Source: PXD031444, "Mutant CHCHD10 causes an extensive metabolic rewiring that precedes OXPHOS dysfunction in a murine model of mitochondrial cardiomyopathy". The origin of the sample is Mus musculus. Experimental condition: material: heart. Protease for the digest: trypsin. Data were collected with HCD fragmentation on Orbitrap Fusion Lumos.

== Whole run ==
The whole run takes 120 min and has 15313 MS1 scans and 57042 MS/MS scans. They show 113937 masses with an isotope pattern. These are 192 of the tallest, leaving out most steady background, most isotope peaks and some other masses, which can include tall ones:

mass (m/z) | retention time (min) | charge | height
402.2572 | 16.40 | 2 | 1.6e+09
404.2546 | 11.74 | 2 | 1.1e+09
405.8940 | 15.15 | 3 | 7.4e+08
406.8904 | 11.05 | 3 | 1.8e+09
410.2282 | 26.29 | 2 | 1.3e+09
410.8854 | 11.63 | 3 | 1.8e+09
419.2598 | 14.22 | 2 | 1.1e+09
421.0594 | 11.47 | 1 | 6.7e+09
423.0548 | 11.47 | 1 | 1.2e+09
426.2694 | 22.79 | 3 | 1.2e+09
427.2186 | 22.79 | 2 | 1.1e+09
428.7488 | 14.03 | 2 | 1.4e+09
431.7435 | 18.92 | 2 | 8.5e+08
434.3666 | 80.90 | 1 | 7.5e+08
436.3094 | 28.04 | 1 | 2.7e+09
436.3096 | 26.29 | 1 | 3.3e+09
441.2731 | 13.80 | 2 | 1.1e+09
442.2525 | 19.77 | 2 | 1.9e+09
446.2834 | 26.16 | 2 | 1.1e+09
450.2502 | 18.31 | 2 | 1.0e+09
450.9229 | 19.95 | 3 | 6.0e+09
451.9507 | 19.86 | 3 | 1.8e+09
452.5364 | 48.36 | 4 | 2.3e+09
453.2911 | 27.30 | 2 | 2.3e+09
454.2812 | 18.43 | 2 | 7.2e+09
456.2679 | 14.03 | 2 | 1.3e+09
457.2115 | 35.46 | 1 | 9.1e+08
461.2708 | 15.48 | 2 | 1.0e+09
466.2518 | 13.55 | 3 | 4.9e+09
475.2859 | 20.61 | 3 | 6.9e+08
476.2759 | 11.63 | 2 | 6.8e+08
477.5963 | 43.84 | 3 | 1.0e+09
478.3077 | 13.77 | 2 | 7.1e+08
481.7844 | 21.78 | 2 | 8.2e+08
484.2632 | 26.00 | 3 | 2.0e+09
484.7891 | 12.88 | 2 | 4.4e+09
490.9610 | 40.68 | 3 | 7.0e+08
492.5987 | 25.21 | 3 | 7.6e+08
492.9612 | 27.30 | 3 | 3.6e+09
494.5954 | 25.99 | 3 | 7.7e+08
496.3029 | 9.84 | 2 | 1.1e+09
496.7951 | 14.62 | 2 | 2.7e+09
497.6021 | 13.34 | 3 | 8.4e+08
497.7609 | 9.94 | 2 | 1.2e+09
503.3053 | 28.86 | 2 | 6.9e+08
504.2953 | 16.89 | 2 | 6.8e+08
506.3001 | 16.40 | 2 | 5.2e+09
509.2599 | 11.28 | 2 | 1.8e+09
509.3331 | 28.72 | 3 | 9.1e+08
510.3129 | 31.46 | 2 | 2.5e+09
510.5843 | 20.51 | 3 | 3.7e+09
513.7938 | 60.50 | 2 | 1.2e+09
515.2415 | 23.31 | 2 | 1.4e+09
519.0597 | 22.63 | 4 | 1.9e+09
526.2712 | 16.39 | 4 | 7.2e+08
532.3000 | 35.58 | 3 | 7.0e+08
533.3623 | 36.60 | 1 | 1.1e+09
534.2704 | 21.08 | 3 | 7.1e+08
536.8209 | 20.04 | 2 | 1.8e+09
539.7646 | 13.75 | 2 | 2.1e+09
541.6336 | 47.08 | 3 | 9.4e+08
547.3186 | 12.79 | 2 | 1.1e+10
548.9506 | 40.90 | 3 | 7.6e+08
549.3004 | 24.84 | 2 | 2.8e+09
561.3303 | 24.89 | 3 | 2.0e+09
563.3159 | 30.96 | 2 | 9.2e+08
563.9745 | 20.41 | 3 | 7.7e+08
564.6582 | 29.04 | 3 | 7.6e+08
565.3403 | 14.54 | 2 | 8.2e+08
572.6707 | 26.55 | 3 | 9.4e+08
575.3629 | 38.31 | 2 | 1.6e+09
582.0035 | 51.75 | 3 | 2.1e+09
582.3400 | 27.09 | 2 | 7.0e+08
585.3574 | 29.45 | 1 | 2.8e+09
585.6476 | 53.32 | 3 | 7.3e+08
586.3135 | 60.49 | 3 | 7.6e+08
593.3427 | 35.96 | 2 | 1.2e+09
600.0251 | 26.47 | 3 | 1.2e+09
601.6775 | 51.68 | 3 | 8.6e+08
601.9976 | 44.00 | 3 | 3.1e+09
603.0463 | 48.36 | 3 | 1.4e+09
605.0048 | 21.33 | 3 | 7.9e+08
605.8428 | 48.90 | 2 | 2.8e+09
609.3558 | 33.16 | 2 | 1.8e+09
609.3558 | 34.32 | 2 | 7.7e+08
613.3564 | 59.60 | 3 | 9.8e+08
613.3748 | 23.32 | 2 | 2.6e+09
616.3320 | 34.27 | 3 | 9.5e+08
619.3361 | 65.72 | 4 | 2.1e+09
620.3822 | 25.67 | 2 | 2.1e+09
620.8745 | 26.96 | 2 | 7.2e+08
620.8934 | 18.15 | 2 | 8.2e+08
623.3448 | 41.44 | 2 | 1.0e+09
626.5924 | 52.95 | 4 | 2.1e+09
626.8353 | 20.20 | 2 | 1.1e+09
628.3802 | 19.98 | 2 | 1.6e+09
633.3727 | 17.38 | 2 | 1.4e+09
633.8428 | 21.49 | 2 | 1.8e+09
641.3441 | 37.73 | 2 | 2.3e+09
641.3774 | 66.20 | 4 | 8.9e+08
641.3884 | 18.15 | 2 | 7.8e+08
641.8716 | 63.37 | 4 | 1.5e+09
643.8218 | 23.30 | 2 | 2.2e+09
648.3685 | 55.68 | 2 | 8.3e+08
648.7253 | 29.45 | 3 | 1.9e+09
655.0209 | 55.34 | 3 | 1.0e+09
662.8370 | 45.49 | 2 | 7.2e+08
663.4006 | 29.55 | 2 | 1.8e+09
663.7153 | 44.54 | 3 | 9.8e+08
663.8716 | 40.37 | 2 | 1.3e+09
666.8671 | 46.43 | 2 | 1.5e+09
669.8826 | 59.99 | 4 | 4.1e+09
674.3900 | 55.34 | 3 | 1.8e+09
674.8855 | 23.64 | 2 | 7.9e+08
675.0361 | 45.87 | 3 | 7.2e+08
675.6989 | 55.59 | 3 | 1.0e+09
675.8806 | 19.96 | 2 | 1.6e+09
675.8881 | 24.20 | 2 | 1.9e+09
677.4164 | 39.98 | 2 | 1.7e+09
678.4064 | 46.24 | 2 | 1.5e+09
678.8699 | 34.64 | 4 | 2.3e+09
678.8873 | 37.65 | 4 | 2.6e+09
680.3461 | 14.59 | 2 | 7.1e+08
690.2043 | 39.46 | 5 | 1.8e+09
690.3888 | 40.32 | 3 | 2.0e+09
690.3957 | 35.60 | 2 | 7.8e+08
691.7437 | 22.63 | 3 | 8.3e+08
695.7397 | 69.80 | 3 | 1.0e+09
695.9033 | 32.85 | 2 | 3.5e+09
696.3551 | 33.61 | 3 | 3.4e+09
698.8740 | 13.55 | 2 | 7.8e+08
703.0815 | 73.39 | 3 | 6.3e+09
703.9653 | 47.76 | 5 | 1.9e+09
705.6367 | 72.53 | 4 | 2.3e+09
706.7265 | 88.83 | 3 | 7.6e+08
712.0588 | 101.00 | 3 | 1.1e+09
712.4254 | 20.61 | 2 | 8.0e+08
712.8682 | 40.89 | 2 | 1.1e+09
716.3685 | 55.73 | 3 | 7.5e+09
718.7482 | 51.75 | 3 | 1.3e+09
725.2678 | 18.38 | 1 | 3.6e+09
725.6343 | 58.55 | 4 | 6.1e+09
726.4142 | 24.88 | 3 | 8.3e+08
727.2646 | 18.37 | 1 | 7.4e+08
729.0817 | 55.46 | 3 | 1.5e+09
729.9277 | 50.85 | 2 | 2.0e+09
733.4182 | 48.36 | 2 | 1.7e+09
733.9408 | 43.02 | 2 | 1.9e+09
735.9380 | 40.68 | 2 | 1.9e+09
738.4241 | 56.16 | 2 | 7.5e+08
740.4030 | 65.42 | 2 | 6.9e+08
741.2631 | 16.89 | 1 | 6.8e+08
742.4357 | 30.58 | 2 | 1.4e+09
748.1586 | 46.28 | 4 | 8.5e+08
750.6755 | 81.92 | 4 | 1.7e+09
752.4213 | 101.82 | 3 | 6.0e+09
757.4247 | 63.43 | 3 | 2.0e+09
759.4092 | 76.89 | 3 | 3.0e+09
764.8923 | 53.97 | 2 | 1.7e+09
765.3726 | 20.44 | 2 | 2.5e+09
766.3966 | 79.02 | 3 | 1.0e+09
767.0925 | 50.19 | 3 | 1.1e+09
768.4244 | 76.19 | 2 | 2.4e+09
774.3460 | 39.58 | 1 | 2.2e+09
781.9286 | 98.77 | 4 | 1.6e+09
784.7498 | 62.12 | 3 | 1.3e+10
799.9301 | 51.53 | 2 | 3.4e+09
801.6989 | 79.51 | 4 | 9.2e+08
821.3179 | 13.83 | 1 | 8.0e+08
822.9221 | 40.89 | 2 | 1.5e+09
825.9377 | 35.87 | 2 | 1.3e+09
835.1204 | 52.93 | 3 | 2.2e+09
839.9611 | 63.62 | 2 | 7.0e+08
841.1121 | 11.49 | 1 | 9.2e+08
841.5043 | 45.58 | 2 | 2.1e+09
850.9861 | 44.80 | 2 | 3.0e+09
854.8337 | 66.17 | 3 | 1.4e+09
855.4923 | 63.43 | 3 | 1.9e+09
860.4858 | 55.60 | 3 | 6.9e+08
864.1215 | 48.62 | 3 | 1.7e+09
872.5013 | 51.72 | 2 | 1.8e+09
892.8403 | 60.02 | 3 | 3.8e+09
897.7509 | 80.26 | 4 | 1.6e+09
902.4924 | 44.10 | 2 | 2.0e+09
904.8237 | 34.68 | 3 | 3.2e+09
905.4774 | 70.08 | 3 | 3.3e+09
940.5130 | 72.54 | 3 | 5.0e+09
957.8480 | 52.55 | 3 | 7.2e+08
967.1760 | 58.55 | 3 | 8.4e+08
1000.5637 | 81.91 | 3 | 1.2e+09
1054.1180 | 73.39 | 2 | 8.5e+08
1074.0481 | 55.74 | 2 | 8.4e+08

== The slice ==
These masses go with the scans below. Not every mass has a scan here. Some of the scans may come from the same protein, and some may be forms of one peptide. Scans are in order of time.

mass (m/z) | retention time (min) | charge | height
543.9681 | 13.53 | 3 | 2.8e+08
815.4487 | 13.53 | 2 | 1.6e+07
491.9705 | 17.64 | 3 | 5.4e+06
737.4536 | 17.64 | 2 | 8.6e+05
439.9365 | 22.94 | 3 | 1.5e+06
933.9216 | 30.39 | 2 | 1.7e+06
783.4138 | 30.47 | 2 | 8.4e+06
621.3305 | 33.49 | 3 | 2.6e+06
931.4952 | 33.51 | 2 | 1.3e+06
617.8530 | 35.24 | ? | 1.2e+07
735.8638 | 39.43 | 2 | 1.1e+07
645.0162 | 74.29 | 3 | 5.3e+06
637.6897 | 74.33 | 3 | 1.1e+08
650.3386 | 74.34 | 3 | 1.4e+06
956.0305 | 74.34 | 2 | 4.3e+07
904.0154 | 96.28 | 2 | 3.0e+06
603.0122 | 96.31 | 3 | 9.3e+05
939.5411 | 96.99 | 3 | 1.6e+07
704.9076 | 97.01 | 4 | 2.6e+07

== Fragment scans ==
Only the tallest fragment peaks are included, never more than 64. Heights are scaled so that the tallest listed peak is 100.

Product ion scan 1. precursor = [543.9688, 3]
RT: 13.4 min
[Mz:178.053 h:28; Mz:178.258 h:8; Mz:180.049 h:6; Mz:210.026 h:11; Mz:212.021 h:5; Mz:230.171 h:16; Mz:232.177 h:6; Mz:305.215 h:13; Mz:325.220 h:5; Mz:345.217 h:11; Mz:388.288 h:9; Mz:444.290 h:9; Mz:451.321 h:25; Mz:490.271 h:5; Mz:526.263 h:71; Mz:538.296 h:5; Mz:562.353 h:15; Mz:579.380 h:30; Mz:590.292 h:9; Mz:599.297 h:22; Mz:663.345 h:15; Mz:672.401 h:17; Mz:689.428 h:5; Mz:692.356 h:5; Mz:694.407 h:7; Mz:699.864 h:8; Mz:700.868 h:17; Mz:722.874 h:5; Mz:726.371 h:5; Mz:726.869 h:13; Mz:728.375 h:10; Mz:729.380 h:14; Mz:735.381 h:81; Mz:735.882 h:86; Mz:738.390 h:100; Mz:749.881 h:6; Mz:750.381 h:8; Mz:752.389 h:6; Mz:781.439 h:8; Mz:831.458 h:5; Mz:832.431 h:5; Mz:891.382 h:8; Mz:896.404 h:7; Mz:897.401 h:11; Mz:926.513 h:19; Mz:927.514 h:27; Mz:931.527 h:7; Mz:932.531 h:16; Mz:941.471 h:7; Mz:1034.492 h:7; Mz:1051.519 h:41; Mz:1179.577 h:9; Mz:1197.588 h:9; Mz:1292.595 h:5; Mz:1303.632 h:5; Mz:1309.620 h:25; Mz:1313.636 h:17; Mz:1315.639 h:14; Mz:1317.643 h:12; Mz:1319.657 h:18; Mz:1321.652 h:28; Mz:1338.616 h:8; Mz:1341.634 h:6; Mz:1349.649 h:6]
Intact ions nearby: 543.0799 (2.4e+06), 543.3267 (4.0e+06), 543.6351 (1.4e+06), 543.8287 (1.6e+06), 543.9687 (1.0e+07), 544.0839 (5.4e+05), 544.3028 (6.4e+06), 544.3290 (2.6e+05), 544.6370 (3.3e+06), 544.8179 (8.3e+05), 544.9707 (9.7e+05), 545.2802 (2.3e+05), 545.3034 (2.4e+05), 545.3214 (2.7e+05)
Assigned peaks:
451.321  y1+
579.380  y2+
694.407  y3+
781.439  y4+
941.471  y5+
689.428  b3+
345.217  b3++
1051.519  b6+
526.263  b6++
1179.577  b7+
590.292  b7++
562.353  y2-NH3+
672.401  b3-NH3+
832.431  b4-NH3+
1034.492  b6-NH3+
538.296  p-NH3+++
305.215  whole tag
Sequences that fit: {"[TMTpro]-RVEC[Carbamidomethyl]SDQK[TMTpro]": 0.99}

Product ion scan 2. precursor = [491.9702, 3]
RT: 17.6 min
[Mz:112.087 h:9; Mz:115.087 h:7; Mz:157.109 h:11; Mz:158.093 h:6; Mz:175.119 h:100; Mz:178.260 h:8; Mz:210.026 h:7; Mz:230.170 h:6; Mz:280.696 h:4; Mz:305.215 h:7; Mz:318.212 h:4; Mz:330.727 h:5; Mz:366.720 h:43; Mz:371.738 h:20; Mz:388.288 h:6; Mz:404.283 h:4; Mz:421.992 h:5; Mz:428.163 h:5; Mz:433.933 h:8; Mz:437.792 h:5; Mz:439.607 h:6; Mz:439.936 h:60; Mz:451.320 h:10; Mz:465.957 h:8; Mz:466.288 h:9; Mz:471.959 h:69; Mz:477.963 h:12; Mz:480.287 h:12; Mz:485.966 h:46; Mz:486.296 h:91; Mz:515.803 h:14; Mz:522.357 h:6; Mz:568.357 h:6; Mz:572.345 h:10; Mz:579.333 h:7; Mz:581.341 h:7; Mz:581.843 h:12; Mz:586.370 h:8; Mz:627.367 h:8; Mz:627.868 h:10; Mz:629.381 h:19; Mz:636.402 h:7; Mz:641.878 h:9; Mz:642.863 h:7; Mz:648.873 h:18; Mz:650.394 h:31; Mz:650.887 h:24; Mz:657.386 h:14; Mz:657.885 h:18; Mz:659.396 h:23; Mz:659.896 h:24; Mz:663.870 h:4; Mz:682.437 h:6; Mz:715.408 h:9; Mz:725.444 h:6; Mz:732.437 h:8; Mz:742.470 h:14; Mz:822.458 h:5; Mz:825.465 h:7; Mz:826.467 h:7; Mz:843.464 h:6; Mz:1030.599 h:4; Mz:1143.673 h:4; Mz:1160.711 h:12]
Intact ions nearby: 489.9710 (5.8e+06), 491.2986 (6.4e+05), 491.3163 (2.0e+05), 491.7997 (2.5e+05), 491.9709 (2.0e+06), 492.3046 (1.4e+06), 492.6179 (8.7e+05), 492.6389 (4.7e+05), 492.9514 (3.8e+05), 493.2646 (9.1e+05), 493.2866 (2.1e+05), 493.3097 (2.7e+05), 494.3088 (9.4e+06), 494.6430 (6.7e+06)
Assigned peaks:
175.119  y1+
742.470  y7+
371.738  y7++
404.283  b1+
280.696  b2++
732.437  b4+
366.720  b4++
480.287  b7++
1030.599  b8+
515.803  b8++
1143.673  b9+
572.345  b9++
650.394  b10++
157.109  y1-H2O+
158.093  y1-NH3+
725.444  y7-NH3+
715.408  b4-NH3+
843.464  b6-NH3+
641.878  b10-NH3++
485.966  p-H2O+++
486.296  p-NH3+++
112.087  imm(R-NH3)
305.215  whole tag
Sequences that fit: {"[TMTpro]-VRGDAGVALRR": 0.99}

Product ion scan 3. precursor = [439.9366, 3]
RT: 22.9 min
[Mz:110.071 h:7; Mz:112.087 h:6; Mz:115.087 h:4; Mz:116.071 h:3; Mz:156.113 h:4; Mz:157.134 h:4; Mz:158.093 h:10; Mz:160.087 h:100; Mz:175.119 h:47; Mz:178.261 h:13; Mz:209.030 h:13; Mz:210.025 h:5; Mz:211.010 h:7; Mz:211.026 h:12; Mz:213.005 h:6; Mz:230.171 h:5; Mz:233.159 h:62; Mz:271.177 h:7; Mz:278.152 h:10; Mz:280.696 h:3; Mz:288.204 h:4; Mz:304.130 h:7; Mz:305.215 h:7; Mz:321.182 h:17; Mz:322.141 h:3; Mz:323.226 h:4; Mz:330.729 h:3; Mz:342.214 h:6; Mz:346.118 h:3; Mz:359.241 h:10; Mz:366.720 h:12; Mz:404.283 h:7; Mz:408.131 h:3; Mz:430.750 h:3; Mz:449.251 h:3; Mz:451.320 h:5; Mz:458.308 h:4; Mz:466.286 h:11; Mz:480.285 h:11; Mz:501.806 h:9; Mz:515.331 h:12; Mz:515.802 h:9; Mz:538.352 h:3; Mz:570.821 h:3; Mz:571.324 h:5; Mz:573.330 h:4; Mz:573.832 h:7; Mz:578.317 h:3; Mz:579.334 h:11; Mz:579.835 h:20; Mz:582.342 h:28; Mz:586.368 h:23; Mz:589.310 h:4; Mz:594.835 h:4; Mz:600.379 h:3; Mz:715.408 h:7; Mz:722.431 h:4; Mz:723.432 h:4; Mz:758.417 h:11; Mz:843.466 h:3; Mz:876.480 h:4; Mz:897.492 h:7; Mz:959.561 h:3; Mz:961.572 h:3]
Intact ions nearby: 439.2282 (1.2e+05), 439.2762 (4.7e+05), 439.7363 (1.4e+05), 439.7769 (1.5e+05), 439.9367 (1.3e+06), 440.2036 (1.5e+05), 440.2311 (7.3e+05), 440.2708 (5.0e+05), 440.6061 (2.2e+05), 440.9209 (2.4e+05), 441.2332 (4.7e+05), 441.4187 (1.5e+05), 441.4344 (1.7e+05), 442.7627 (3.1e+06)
Compared with scan 2, this peptide measures about 156.10 Da lighter. Shared peaks include scan 2's b1+, b2++, b4++, b7++, b8++ and y1+. Shifted by that mass: scan 2's y7+ to 586.368 (y6+ here).
Assigned peaks:
175.119  y1+
288.204  y2+
359.241  y3+
458.308  y4+
515.331  y5+
586.368  y6+
758.417  y8+
404.283  b1+
280.696  b2++
366.720  b4++
430.750  b6++
959.561  b7+
480.285  b7++
515.802  b8++
158.093  y1-NH3+
271.177  y2-NH3+
342.214  y3-NH3+
897.492  y9-NH3+
449.251  y9-NH3++
600.379  b3-NH3+
715.408  b4-NH3+
843.466  b6-NH3+
112.087  imm(R-NH3)
305.215  whole tag
Sequences that fit: {"[TMTpro]-VRGDAGVALR": 0.99}

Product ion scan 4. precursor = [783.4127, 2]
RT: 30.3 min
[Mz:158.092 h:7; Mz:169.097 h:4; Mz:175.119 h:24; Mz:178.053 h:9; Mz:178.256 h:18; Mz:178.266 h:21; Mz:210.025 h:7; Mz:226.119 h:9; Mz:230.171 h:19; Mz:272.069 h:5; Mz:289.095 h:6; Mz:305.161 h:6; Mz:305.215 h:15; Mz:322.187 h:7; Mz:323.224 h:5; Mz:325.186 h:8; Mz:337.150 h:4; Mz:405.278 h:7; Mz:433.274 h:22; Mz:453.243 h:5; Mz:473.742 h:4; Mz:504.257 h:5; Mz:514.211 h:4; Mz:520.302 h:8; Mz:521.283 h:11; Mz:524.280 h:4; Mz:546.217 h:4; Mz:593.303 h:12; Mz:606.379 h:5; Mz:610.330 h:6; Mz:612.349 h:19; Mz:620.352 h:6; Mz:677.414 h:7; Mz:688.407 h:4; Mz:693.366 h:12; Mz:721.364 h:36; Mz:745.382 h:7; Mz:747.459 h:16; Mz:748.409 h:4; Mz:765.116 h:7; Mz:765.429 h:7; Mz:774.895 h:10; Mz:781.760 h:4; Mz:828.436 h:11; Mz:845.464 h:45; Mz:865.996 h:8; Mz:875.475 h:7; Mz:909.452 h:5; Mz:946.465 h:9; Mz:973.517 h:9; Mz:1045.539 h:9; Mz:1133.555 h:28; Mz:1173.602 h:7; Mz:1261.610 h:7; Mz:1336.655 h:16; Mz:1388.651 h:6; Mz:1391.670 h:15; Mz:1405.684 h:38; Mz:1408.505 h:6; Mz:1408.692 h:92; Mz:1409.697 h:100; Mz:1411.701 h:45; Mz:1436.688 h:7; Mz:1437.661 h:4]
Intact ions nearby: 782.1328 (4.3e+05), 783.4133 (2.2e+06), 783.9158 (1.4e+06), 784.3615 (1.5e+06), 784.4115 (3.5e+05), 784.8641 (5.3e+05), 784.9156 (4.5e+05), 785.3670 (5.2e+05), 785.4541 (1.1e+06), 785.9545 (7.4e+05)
Assigned peaks:
175.119  y1+
322.187  y2+
521.283  y4+
620.352  y5+
748.409  y6+
845.464  y7+
973.517  y8+
1133.555  y9+
433.274  b1+
593.303  b2+
721.364  b3+
946.465  b5+
1045.539  b6+
1173.602  b7+
158.092  y1-NH3+
305.161  y2-NH3+
504.257  y4-NH3+
828.436  y7-NH3+
405.278  a1+
693.366  a3+
774.895  p-NH3++
325.186  internal PQV
453.243  internal QPQV
514.211  internal C[Carbamidomethyl]QPQ
524.280  internal PQVQA
305.215  whole tag
Sequences that fit: {"[TMTpro]-QC[Carbamidomethyl]QPQVQAFR": 0.99}

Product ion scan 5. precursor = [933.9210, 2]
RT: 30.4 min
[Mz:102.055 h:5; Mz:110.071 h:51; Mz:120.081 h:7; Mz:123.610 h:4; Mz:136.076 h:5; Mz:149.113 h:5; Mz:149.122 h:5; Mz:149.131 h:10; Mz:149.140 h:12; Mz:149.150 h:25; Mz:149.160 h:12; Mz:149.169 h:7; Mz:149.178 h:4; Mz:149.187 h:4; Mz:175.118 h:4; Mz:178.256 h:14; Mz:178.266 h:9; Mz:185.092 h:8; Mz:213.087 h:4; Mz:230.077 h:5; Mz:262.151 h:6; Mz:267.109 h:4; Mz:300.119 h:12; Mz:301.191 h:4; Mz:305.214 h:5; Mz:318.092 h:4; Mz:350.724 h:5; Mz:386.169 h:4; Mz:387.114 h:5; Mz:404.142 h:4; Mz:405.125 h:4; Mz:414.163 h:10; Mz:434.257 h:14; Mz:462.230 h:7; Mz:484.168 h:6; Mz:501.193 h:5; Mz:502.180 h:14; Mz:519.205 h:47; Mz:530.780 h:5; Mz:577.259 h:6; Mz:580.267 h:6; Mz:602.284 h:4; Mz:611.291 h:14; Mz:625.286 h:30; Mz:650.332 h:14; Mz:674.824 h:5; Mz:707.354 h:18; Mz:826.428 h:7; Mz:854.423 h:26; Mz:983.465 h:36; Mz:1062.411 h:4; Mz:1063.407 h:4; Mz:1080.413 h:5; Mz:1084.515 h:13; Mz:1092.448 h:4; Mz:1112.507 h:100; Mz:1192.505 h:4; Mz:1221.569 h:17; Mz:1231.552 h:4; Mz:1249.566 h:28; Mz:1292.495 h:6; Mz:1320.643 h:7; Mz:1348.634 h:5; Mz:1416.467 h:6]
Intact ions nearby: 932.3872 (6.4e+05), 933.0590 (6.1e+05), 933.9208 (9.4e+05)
Assigned peaks:
519.205  y5+
434.257  b1+
650.332  b3+
707.354  b4+
854.423  b5+
983.465  b6+
1112.507  b7+
1249.566  b8+
625.286  b8++
1348.634  b9+
674.824  b9++
318.092  y3-NH3+
404.142  y4-H2O+
405.125  y4-NH3+
501.193  y5-H2O+
502.180  y5-NH3+
1231.552  b8-H2O+
826.428  a5+
1084.515  a7+
1221.569  a8+
1320.643  a9+
185.092  internal PS
230.077  internal DN
267.109  internal EH
300.119  internal PSD
414.163  internal PSDN
102.055  imm(E)
110.071  imm(H)
120.081  imm(F)
305.214  whole tag
Sequences that fit: {"[TMTpro]-ESEGFEEHVPSDNS": 0.99}

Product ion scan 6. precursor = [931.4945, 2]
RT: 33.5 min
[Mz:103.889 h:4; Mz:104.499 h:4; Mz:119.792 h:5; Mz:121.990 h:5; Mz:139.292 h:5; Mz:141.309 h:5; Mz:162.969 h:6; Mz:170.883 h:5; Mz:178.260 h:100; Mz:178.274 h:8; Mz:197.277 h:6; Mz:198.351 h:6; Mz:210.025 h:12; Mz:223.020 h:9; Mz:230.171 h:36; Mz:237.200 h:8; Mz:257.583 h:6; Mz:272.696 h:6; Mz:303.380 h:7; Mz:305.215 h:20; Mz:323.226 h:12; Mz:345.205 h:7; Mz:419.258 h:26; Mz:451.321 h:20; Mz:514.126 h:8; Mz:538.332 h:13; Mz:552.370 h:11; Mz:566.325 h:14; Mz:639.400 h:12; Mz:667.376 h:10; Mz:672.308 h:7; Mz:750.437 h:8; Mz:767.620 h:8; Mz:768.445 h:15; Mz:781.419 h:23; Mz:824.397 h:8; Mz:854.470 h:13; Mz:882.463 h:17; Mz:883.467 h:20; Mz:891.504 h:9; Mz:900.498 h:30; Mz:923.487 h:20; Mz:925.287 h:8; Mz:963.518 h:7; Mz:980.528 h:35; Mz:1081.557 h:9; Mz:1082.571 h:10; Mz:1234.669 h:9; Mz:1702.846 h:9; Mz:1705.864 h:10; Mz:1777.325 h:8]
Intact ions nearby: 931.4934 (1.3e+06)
Assigned peaks:
451.321  y1+
552.370  y2+
639.400  y3+
768.445  y4+
883.467  y5+
980.528  y6+
1081.557  y7+
419.258  b1+
566.325  b2+
667.376  b3+
781.419  b4+
882.463  b5+
750.437  y4-H2O+
538.332  a2+
854.470  a5+
305.215  whole tag
Sequences that fit: {"[TMTpro]-NFTNTPDESTK[TMTpro]": 0.99}

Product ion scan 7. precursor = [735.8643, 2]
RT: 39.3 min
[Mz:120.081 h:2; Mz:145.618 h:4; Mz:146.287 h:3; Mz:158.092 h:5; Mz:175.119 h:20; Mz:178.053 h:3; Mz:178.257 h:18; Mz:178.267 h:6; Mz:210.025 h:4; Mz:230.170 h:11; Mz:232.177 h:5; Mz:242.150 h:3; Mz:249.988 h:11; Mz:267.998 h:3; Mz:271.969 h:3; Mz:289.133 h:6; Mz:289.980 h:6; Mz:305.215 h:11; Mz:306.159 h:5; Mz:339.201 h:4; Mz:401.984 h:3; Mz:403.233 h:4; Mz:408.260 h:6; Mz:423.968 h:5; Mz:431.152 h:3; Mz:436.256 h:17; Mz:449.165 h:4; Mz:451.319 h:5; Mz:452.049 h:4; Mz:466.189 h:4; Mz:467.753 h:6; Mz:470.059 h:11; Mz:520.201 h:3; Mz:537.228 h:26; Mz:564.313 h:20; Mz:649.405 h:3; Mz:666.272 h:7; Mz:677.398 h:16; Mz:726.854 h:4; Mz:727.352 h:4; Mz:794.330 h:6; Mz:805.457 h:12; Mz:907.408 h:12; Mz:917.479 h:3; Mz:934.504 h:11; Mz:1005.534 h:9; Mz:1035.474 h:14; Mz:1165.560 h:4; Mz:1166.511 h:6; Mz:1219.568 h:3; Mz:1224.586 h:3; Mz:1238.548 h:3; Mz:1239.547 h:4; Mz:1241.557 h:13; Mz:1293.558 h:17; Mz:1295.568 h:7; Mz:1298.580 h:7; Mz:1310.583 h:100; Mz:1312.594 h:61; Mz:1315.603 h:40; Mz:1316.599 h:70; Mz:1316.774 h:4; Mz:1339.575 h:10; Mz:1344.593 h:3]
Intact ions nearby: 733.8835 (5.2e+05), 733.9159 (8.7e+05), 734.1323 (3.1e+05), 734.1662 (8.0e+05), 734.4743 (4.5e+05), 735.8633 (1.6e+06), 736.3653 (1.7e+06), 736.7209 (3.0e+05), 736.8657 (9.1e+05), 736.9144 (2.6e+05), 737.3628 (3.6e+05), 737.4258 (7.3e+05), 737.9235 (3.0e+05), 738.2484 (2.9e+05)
Assigned peaks:
175.119  y1+
306.159  y2+
466.189  y3+
537.228  y4+
666.272  y5+
794.330  y6+
907.408  y7+
1035.474  y8+
436.256  b1+
564.313  b2+
677.398  b3+
805.457  b4+
934.504  b5+
1005.534  b6+
1165.560  b7+
158.092  y1-NH3+
289.133  y2-NH3+
449.165  y3-NH3+
520.201  y4-NH3+
917.479  b5-NH3+
408.260  a1+
649.405  a3+
726.854  p-H2O++
727.352  p-NH3++
305.215  whole tag
Sequences that fit: {"[TMTpro]-MQLQEAC[Carbamidomethyl]MR": 0.99}

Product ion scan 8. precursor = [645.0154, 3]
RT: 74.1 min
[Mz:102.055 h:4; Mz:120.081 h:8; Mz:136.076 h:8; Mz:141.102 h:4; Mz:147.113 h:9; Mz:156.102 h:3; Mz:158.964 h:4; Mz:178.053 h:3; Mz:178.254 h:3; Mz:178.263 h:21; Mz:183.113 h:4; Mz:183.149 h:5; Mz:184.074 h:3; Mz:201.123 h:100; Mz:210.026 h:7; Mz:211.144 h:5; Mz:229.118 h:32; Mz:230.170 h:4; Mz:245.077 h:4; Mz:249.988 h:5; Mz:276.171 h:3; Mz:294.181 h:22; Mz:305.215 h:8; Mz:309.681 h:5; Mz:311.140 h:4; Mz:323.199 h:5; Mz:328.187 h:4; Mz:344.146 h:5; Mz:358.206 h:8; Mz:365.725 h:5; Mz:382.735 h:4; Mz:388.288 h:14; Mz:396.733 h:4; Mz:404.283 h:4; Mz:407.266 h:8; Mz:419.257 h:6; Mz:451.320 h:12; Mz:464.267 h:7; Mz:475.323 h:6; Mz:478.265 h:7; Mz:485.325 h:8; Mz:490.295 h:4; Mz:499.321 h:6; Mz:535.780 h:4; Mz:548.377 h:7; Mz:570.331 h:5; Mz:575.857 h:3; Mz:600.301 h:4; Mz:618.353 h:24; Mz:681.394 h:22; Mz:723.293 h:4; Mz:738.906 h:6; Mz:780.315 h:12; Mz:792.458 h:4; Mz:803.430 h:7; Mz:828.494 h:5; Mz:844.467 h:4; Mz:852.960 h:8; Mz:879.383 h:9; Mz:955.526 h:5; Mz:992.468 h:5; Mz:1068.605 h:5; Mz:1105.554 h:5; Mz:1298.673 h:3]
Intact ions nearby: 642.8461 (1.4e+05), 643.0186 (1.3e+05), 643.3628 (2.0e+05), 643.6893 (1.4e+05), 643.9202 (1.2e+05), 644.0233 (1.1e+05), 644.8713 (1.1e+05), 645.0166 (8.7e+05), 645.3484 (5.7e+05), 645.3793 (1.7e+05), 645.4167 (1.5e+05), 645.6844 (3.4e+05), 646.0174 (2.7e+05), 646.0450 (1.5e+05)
Assigned peaks:
723.293  y6+
780.315  y7+
879.383  y8+
992.468  y9+
1105.554  y10+
419.257  b1+
490.295  b2+
618.353  b3+
828.494  b5+
1298.673  y12-NH3+
102.055  imm(E)
305.215  whole tag
Sequences that fit: {"[TMTpro]-NAQPLLLVGPEQEQA + a sodium ion in place of a proton (+21.982 Da) (site open)": 0.40}

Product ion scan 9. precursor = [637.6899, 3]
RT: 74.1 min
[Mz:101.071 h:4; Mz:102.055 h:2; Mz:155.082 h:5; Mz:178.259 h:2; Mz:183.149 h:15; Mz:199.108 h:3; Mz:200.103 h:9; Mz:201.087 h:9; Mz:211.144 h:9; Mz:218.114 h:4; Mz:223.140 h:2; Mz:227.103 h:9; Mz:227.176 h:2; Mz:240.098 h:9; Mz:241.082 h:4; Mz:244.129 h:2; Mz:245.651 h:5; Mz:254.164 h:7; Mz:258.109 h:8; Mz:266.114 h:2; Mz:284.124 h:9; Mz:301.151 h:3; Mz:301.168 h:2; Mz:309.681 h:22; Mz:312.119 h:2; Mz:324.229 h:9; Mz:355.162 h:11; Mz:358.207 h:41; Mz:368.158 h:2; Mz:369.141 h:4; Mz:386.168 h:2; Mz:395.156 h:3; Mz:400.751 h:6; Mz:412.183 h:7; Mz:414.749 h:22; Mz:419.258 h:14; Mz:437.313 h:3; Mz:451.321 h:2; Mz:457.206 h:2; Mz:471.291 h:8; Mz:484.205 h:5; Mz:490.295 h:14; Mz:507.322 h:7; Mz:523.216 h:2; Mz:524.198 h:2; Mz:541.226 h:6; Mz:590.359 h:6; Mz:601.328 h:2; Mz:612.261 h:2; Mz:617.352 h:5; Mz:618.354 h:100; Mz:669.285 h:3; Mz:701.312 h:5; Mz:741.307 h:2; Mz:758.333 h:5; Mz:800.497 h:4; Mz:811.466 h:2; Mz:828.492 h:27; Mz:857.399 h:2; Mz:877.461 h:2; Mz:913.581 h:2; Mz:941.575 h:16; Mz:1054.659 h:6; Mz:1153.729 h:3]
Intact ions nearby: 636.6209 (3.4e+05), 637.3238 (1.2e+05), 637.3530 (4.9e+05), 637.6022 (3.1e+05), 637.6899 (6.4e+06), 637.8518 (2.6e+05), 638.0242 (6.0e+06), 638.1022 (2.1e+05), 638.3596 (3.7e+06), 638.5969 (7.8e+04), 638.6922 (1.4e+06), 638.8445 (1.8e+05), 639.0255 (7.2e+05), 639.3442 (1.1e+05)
Assigned peaks:
218.114  y2+
701.312  y6+
758.333  y7+
857.399  y8+
419.258  b1+
490.295  b2+
618.354  b3+
828.492  b5+
941.575  b6+
1054.659  b7+
1153.729  b8+
200.103  y2-H2O+
201.087  y2-NH3+
457.206  y4-H2O+
741.307  y7-NH3+
601.328  b3-NH3+
811.466  b5-NH3+
590.359  a3+
800.497  a5+
913.581  a6+
155.082  internal GP
183.149  internal PL-CO
199.108  internal PE-CO
211.144  internal PL
227.103  internal PE
227.176  internal LL
240.098  internal EQ-H2O
258.109  internal EQ
266.114  internal GPE-H2O
284.124  internal GPE
324.229  internal PLL
355.162  internal PEQ
368.158  internal QEQ-H2O
386.168  internal QEQ
412.183  internal GPEQ
437.313  internal PLLL
484.205  internal PEQE
612.261  internal PEQEQ
101.071  imm(Q)
102.055  imm(E)
Sequences that fit: {"[TMTpro]-NAQPLLLVGPEQEQA": 0.99}

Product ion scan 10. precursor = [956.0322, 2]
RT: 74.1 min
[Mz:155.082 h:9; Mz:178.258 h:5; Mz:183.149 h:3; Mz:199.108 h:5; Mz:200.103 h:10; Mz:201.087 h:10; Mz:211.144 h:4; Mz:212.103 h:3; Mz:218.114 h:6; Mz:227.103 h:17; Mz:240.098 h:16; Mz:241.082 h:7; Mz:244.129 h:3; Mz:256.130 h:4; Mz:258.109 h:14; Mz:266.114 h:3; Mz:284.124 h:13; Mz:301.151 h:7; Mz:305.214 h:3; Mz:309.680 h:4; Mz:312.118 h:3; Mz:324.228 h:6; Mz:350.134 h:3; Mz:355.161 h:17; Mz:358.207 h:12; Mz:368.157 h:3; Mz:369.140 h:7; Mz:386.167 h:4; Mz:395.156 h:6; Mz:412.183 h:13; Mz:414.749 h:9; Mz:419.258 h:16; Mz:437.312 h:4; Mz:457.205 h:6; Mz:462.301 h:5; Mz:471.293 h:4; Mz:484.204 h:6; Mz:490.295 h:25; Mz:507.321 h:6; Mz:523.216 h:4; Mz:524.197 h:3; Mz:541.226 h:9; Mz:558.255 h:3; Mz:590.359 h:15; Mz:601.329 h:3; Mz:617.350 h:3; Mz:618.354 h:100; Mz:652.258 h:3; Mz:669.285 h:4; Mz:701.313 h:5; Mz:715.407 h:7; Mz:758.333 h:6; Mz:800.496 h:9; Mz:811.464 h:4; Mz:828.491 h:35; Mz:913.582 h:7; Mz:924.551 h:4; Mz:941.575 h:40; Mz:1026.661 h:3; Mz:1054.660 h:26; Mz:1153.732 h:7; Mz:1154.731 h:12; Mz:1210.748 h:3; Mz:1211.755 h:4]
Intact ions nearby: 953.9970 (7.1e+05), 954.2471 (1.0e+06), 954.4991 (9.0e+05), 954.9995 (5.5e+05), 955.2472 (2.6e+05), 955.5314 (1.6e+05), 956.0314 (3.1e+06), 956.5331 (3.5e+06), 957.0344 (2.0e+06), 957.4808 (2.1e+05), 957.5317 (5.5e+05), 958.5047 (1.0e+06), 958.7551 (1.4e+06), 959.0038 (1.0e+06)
Same neutral mass as scan 9, in a different charge state and at about the same time. Recurring here: that scan's b3+, b5+, b6+, b7+, b8+, y2+, y6+ and y7+.
Assigned peaks:
218.114  y2+
701.313  y6+
758.333  y7+
419.258  b1+
490.295  b2+
618.354  b3+
715.407  b4+
828.491  b5+
941.575  b6+
1054.660  b7+
1153.732  b8+
1210.748  b9+
200.103  y2-H2O+
201.087  y2-NH3+
457.205  y4-H2O+
601.329  b3-NH3+
811.464  b5-NH3+
924.551  b6-NH3+
462.301  a2+
590.359  a3+
800.496  a5+
913.582  a6+
1026.661  a7+
155.082  internal GP
183.149  internal PL-CO
199.108  internal PE-CO
211.144  internal PL
227.103  internal PE
240.098  internal EQ-H2O
258.109  internal EQ
266.114  internal GPE-H2O
284.124  internal GPE
324.228  internal PLL
355.161  internal PEQ
368.157  internal QEQ-H2O
386.167  internal QEQ
412.183  internal GPEQ
437.312  internal PLLL
484.204  internal PEQE
305.214  whole tag
Sequences that fit: {"[TMTpro]-NAQPLLLVGPEQEQA": 0.99}

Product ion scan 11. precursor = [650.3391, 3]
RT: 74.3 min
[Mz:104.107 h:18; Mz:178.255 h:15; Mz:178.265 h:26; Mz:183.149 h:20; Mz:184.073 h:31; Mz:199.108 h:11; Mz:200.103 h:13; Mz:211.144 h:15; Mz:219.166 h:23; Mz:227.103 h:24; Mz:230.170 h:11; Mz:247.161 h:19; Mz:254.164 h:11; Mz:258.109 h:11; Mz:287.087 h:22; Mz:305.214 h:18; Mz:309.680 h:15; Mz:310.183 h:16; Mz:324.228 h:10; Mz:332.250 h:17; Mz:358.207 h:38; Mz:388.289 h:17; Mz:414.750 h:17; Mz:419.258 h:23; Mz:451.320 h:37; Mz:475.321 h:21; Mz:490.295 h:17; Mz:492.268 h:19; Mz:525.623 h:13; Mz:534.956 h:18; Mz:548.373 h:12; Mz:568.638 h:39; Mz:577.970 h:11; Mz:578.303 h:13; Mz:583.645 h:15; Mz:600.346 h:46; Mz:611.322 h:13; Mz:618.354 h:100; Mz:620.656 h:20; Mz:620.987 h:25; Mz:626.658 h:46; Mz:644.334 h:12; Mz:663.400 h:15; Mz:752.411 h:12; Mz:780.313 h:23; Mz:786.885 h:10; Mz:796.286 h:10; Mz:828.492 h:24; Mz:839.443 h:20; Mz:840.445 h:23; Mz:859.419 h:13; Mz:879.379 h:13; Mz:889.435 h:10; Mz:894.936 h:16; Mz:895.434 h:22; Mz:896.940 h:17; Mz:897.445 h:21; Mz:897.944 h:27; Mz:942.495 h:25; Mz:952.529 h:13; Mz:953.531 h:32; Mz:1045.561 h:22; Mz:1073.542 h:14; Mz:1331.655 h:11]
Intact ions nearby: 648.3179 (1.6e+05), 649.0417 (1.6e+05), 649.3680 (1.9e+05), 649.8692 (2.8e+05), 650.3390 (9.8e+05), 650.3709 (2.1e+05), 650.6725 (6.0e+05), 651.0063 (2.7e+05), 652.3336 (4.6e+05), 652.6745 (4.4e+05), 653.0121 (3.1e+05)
Assigned peaks:
796.286  y7+
1331.655  y12+
419.258  b1+
490.295  b2+
618.354  b3+
828.492  b5+
200.103  y2-H2O+
600.346  b3-H2O+
644.334  p-H2O+++
305.214  whole tag
Sequences that fit: {"[TMTpro]-NAQPLLLVGPEQEQA with a calcium ion in place of two protons (+37.947 Da); the site is not settled": 0.40}

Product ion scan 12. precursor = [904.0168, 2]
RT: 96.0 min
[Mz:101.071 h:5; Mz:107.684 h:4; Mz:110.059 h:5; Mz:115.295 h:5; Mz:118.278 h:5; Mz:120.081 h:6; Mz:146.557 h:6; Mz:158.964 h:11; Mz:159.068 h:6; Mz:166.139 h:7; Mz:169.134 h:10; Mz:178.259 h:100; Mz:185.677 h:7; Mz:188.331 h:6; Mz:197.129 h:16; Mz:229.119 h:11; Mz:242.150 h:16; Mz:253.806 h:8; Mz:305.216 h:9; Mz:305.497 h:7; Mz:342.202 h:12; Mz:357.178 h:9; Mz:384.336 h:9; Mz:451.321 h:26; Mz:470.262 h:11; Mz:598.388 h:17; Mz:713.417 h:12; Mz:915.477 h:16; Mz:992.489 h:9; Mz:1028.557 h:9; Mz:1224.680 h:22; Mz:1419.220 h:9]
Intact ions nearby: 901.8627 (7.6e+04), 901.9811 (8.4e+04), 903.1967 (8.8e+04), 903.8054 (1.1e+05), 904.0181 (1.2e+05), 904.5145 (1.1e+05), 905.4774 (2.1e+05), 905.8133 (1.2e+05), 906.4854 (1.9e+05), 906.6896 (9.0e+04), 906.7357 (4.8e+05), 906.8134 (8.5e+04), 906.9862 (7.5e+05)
Assigned peaks:
451.321  y1+
598.388  y2+
713.417  y3+
915.477  y5+
1028.557  y6+
1224.680  y8+
229.119  b2+
342.202  b3+
470.262  b4+
357.178  internal DIQ
101.071  imm(Q)
120.081  imm(F)
305.216  whole tag
Sequences that fit: {"LDIQLPVISDDFK[TMTpro]": 0.99}

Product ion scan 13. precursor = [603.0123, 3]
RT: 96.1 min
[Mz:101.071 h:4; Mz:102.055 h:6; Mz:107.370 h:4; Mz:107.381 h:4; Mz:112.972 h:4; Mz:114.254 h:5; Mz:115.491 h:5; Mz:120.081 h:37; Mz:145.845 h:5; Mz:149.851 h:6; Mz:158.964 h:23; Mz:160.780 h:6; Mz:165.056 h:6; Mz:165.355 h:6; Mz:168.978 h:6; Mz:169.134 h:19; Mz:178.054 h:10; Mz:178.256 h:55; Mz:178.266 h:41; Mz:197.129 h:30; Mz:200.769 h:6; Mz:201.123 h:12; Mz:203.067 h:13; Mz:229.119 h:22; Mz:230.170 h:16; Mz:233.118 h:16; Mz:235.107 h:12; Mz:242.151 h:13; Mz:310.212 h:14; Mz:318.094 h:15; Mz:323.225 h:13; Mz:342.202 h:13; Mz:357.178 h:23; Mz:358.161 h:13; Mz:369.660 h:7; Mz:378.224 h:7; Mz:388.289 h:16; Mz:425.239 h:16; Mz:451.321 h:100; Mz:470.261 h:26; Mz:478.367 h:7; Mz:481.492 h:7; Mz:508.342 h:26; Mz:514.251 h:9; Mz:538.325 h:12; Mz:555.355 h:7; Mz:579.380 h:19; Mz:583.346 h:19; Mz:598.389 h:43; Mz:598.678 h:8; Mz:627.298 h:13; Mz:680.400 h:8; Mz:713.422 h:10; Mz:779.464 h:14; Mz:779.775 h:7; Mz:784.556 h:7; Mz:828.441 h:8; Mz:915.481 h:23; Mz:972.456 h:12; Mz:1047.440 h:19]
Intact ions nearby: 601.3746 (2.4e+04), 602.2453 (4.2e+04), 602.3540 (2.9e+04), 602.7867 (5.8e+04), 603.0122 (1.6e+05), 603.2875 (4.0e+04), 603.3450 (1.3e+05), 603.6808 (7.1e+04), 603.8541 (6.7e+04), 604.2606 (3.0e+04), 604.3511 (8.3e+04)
Same neutral mass as scan 12, in a different charge state and at about the same time. Recurring here: that scan's b2+, b3+, b4+, y1+, y2+, y3+ and y5+.
Assigned peaks:
451.321  y1+
598.389  y2+
713.422  y3+
828.441  y4+
915.481  y5+
229.119  b2+
342.202  b3+
470.261  b4+
583.346  b5+
680.400  b6+
779.464  b7+
201.123  a2+
555.355  a5+
310.212  internal LPV
318.094  internal SDD
357.178  internal DIQ
627.298  internal PVISDD
101.071  imm(Q)
120.081  imm(F)
Sequences that fit: {"LDIQLPVISDDFK[TMTpro]": 0.99}

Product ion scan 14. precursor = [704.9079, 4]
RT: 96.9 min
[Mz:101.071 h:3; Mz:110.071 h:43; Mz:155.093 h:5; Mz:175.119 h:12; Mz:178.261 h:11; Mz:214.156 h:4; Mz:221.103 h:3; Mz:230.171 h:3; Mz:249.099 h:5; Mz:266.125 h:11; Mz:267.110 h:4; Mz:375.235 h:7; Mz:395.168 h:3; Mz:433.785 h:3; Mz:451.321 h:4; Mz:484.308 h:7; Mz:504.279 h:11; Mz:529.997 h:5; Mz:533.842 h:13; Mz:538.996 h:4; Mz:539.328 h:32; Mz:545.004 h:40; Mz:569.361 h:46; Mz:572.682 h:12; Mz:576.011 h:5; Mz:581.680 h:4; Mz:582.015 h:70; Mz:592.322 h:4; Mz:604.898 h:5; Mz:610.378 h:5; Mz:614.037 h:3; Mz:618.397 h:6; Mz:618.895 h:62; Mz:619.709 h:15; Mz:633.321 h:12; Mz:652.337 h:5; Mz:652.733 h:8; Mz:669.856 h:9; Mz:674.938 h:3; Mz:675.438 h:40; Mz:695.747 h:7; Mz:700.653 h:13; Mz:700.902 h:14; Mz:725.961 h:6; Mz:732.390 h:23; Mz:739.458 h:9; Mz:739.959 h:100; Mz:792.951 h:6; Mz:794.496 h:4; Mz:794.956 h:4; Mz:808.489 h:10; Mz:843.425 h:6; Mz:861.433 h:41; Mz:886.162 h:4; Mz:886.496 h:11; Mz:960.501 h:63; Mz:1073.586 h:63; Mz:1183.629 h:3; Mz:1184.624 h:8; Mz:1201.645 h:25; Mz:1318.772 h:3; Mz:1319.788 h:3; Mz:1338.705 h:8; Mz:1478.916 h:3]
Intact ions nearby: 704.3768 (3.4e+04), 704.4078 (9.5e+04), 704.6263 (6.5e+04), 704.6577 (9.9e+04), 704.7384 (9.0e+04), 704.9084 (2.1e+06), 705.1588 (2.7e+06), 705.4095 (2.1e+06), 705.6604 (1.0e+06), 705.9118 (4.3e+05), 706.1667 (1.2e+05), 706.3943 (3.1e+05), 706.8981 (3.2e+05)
Assigned peaks:
175.119  y1+
375.235  y3+
504.279  y4+
633.321  y5+
732.390  y6+
861.433  y7+
960.501  y8+
1073.586  y9+
1201.645  y10+
1338.705  y11+
669.856  y11++
433.785  b2++
484.308  b3++
533.842  b4++
569.361  b5++
618.895  b6++
675.438  b7++
1478.916  b8+
739.959  b8++
808.489  b9++
539.328  b9+++
582.015  b10+++
619.709  b11+++
652.733  b12+++
695.747  b13+++
843.425  y7-H2O+
1183.629  y10-H2O+
1184.624  y10-NH3+
592.322  y10-H2O++
610.378  b6-NH3++
700.653  p-NH3++++
249.099  internal EH-H2O
266.125  internal HQ
267.110  internal EH
395.168  internal EHQ
101.071  imm(Q)
110.071  imm(H)
700.902  p-NH3++++ 13C
Sequences that fit: {"[TMTpro]-EK[TMTpro]TVAVLEHQLVEVEETVR": 0.99}

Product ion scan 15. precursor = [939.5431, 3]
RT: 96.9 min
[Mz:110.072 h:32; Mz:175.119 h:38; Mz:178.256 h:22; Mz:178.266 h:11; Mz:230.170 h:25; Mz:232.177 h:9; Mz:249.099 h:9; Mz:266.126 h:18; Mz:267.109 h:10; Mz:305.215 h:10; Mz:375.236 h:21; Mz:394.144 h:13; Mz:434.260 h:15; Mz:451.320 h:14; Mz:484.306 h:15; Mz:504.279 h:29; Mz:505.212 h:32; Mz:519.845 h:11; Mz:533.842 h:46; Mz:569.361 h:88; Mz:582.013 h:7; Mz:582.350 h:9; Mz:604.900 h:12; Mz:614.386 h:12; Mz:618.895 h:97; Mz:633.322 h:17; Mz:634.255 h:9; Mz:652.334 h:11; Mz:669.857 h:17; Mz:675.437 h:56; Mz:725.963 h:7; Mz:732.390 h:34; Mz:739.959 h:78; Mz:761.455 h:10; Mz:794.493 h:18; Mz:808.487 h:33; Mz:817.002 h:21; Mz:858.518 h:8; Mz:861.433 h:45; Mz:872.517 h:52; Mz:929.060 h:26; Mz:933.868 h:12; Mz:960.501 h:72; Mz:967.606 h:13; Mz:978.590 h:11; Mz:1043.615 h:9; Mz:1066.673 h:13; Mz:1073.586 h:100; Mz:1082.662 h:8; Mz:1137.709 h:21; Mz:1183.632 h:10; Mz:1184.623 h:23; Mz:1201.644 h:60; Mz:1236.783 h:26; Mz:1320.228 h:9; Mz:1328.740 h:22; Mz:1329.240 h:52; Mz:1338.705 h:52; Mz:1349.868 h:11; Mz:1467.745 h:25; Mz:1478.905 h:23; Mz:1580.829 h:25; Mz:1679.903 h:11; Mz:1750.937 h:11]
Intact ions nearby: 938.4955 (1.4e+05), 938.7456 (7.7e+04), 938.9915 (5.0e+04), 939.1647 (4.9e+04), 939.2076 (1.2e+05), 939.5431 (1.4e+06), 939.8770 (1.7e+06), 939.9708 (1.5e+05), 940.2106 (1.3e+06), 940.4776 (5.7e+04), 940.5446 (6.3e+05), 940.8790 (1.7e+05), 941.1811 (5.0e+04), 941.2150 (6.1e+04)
Same neutral mass as scan 14, in a different charge state and at about the same time. Recurring here: that scan's y5+, y6+, y7+, y8+, y9+, y10+, y11+ and y11++.
Assigned peaks:
175.119  y1+
375.236  y3+
504.279  y4+
633.322  y5+
732.390  y6+
861.433  y7+
960.501  y8+
1073.586  y9+
1201.644  y10+
1338.705  y11+
669.857  y11++
1467.745  y12+
1580.829  y13+
1679.903  y14+
1750.937  y15+
434.260  b1+
967.606  b3+
484.306  b3++
1066.673  b4+
533.842  b4++
1137.709  b5+
569.361  b5++
1236.783  b6+
618.895  b6++
1349.868  b7+
675.437  b7++
1478.905  b8+
739.959  b8++
808.487  b9++
872.517  b10++
929.060  b11++
978.590  b12++
1183.632  y10-H2O+
1184.623  y10-NH3+
933.868  p-NH3+++
249.099  internal EH-H2O
266.126  internal HQ
267.109  internal EH
110.072  imm(H)
305.215  whole tag
Sequences that fit: {"[TMTpro]-EK[TMTpro]TVAVLEHQLVEVEETVR": 0.99}

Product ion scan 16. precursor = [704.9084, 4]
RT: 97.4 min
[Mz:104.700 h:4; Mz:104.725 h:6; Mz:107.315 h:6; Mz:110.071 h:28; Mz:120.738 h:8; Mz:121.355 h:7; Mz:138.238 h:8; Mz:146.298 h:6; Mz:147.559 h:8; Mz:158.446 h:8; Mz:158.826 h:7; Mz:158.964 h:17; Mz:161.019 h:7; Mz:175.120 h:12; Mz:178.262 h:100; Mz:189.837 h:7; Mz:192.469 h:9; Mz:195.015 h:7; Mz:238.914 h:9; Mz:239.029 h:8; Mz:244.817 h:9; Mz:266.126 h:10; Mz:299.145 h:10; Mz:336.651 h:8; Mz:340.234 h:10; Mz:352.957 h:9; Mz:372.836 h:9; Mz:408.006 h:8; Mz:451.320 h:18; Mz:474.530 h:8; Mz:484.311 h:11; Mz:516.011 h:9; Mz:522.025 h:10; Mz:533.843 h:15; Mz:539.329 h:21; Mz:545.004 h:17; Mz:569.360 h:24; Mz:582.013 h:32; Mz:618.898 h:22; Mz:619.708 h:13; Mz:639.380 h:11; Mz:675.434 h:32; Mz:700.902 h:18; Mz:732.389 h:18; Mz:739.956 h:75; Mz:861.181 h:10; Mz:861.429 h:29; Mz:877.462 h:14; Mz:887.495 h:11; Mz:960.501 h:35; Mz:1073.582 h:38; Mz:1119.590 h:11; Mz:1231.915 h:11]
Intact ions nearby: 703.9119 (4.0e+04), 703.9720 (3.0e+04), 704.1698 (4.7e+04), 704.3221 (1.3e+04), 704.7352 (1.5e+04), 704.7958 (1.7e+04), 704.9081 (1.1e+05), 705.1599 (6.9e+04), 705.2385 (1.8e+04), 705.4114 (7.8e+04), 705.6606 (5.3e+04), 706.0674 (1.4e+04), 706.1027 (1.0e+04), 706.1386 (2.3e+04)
Same precursor as scan 14. Shared peaks include that scan's b9+++, b10+++, b11+++, y1+, y6+, y7+, y8+ and y9+.
Assigned peaks:
175.120  y1+
732.389  y6+
861.429  y7+
960.501  y8+
1073.582  y9+
484.311  b3++
533.843  b4++
569.360  b5++
618.898  b6++
675.434  b7++
739.956  b8++
539.329  b9+++
582.013  b10+++
619.708  b11+++
266.126  internal HQ
110.071  imm(H)
Sequences that fit: {"[TMTpro]-EK[TMTpro]TVAVLEHQLVEVEETVR": 0.99}

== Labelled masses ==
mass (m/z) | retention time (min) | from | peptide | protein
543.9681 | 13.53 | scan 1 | [TMTpro]-RVEC[Carbamidomethyl]SDQK[TMTpro] | Trim72
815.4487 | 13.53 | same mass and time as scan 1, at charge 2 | [TMTpro]-RVEC[Carbamidomethyl]SDQK[TMTpro] | Trim72
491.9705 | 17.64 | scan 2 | [TMTpro]-VRGDAGVALRR | Trim72
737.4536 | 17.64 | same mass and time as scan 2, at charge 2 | [TMTpro]-VRGDAGVALRR | Trim72
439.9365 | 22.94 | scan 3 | [TMTpro]-VRGDAGVALR | Trim72
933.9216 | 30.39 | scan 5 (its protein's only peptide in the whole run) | [TMTpro]-ESEGFEEHVPSDNS | Ypel5 (rests on one peptide)
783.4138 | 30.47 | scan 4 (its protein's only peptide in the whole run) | [TMTpro]-QC[Carbamidomethyl]QPQVQAFR | COA4 (rests on one peptide)
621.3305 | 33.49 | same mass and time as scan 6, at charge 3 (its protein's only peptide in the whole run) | [TMTpro]-NFTNTPDESTK[TMTpro] | Impact (rests on one peptide)
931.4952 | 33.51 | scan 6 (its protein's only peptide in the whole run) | [TMTpro]-NFTNTPDESTK[TMTpro] | Impact (rests on one peptide)
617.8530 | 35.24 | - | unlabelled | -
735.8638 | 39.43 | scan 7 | [TMTpro]-MQLQEAC[Carbamidomethyl]MR | Trim72
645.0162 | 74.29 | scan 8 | [TMTpro]-NAQPLLLVGPEQEQA plus a sodium ion in place of a proton (+21.982 Da), site not determined (only a guess) | Trim72, if the peptide is right
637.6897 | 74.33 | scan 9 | [TMTpro]-NAQPLLLVGPEQEQA | Trim72
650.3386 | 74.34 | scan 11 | [TMTpro]-NAQPLLLVGPEQEQA + a calcium ion in place of two protons (+37.947 Da) (site open) (only a guess) | Trim72, if the peptide is right
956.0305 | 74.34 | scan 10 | [TMTpro]-NAQPLLLVGPEQEQA | Trim72
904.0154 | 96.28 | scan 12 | LDIQLPVISDDFK[TMTpro] | Trim72
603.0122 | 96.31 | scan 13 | LDIQLPVISDDFK[TMTpro] | Trim72
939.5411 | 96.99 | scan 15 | [TMTpro]-EK[TMTpro]TVAVLEHQLVEVEETVR | Trim72
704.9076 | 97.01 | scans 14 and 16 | [TMTpro]-EK[TMTpro]TVAVLEHQLVEVEETVR | Trim72

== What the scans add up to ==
- Scans 1, 2, 3, 7, 9, 10, 12, 13, 14, 15 and 16: 7 peptides of Tripartite motif-containing protein 72 (Trim72, Q1XH17). These scans cover residues 138-146, 148-166, 197-207, 261-273, 310-317 and 463-477 of its 477 residues. Scans 8 and 11 may belong here too.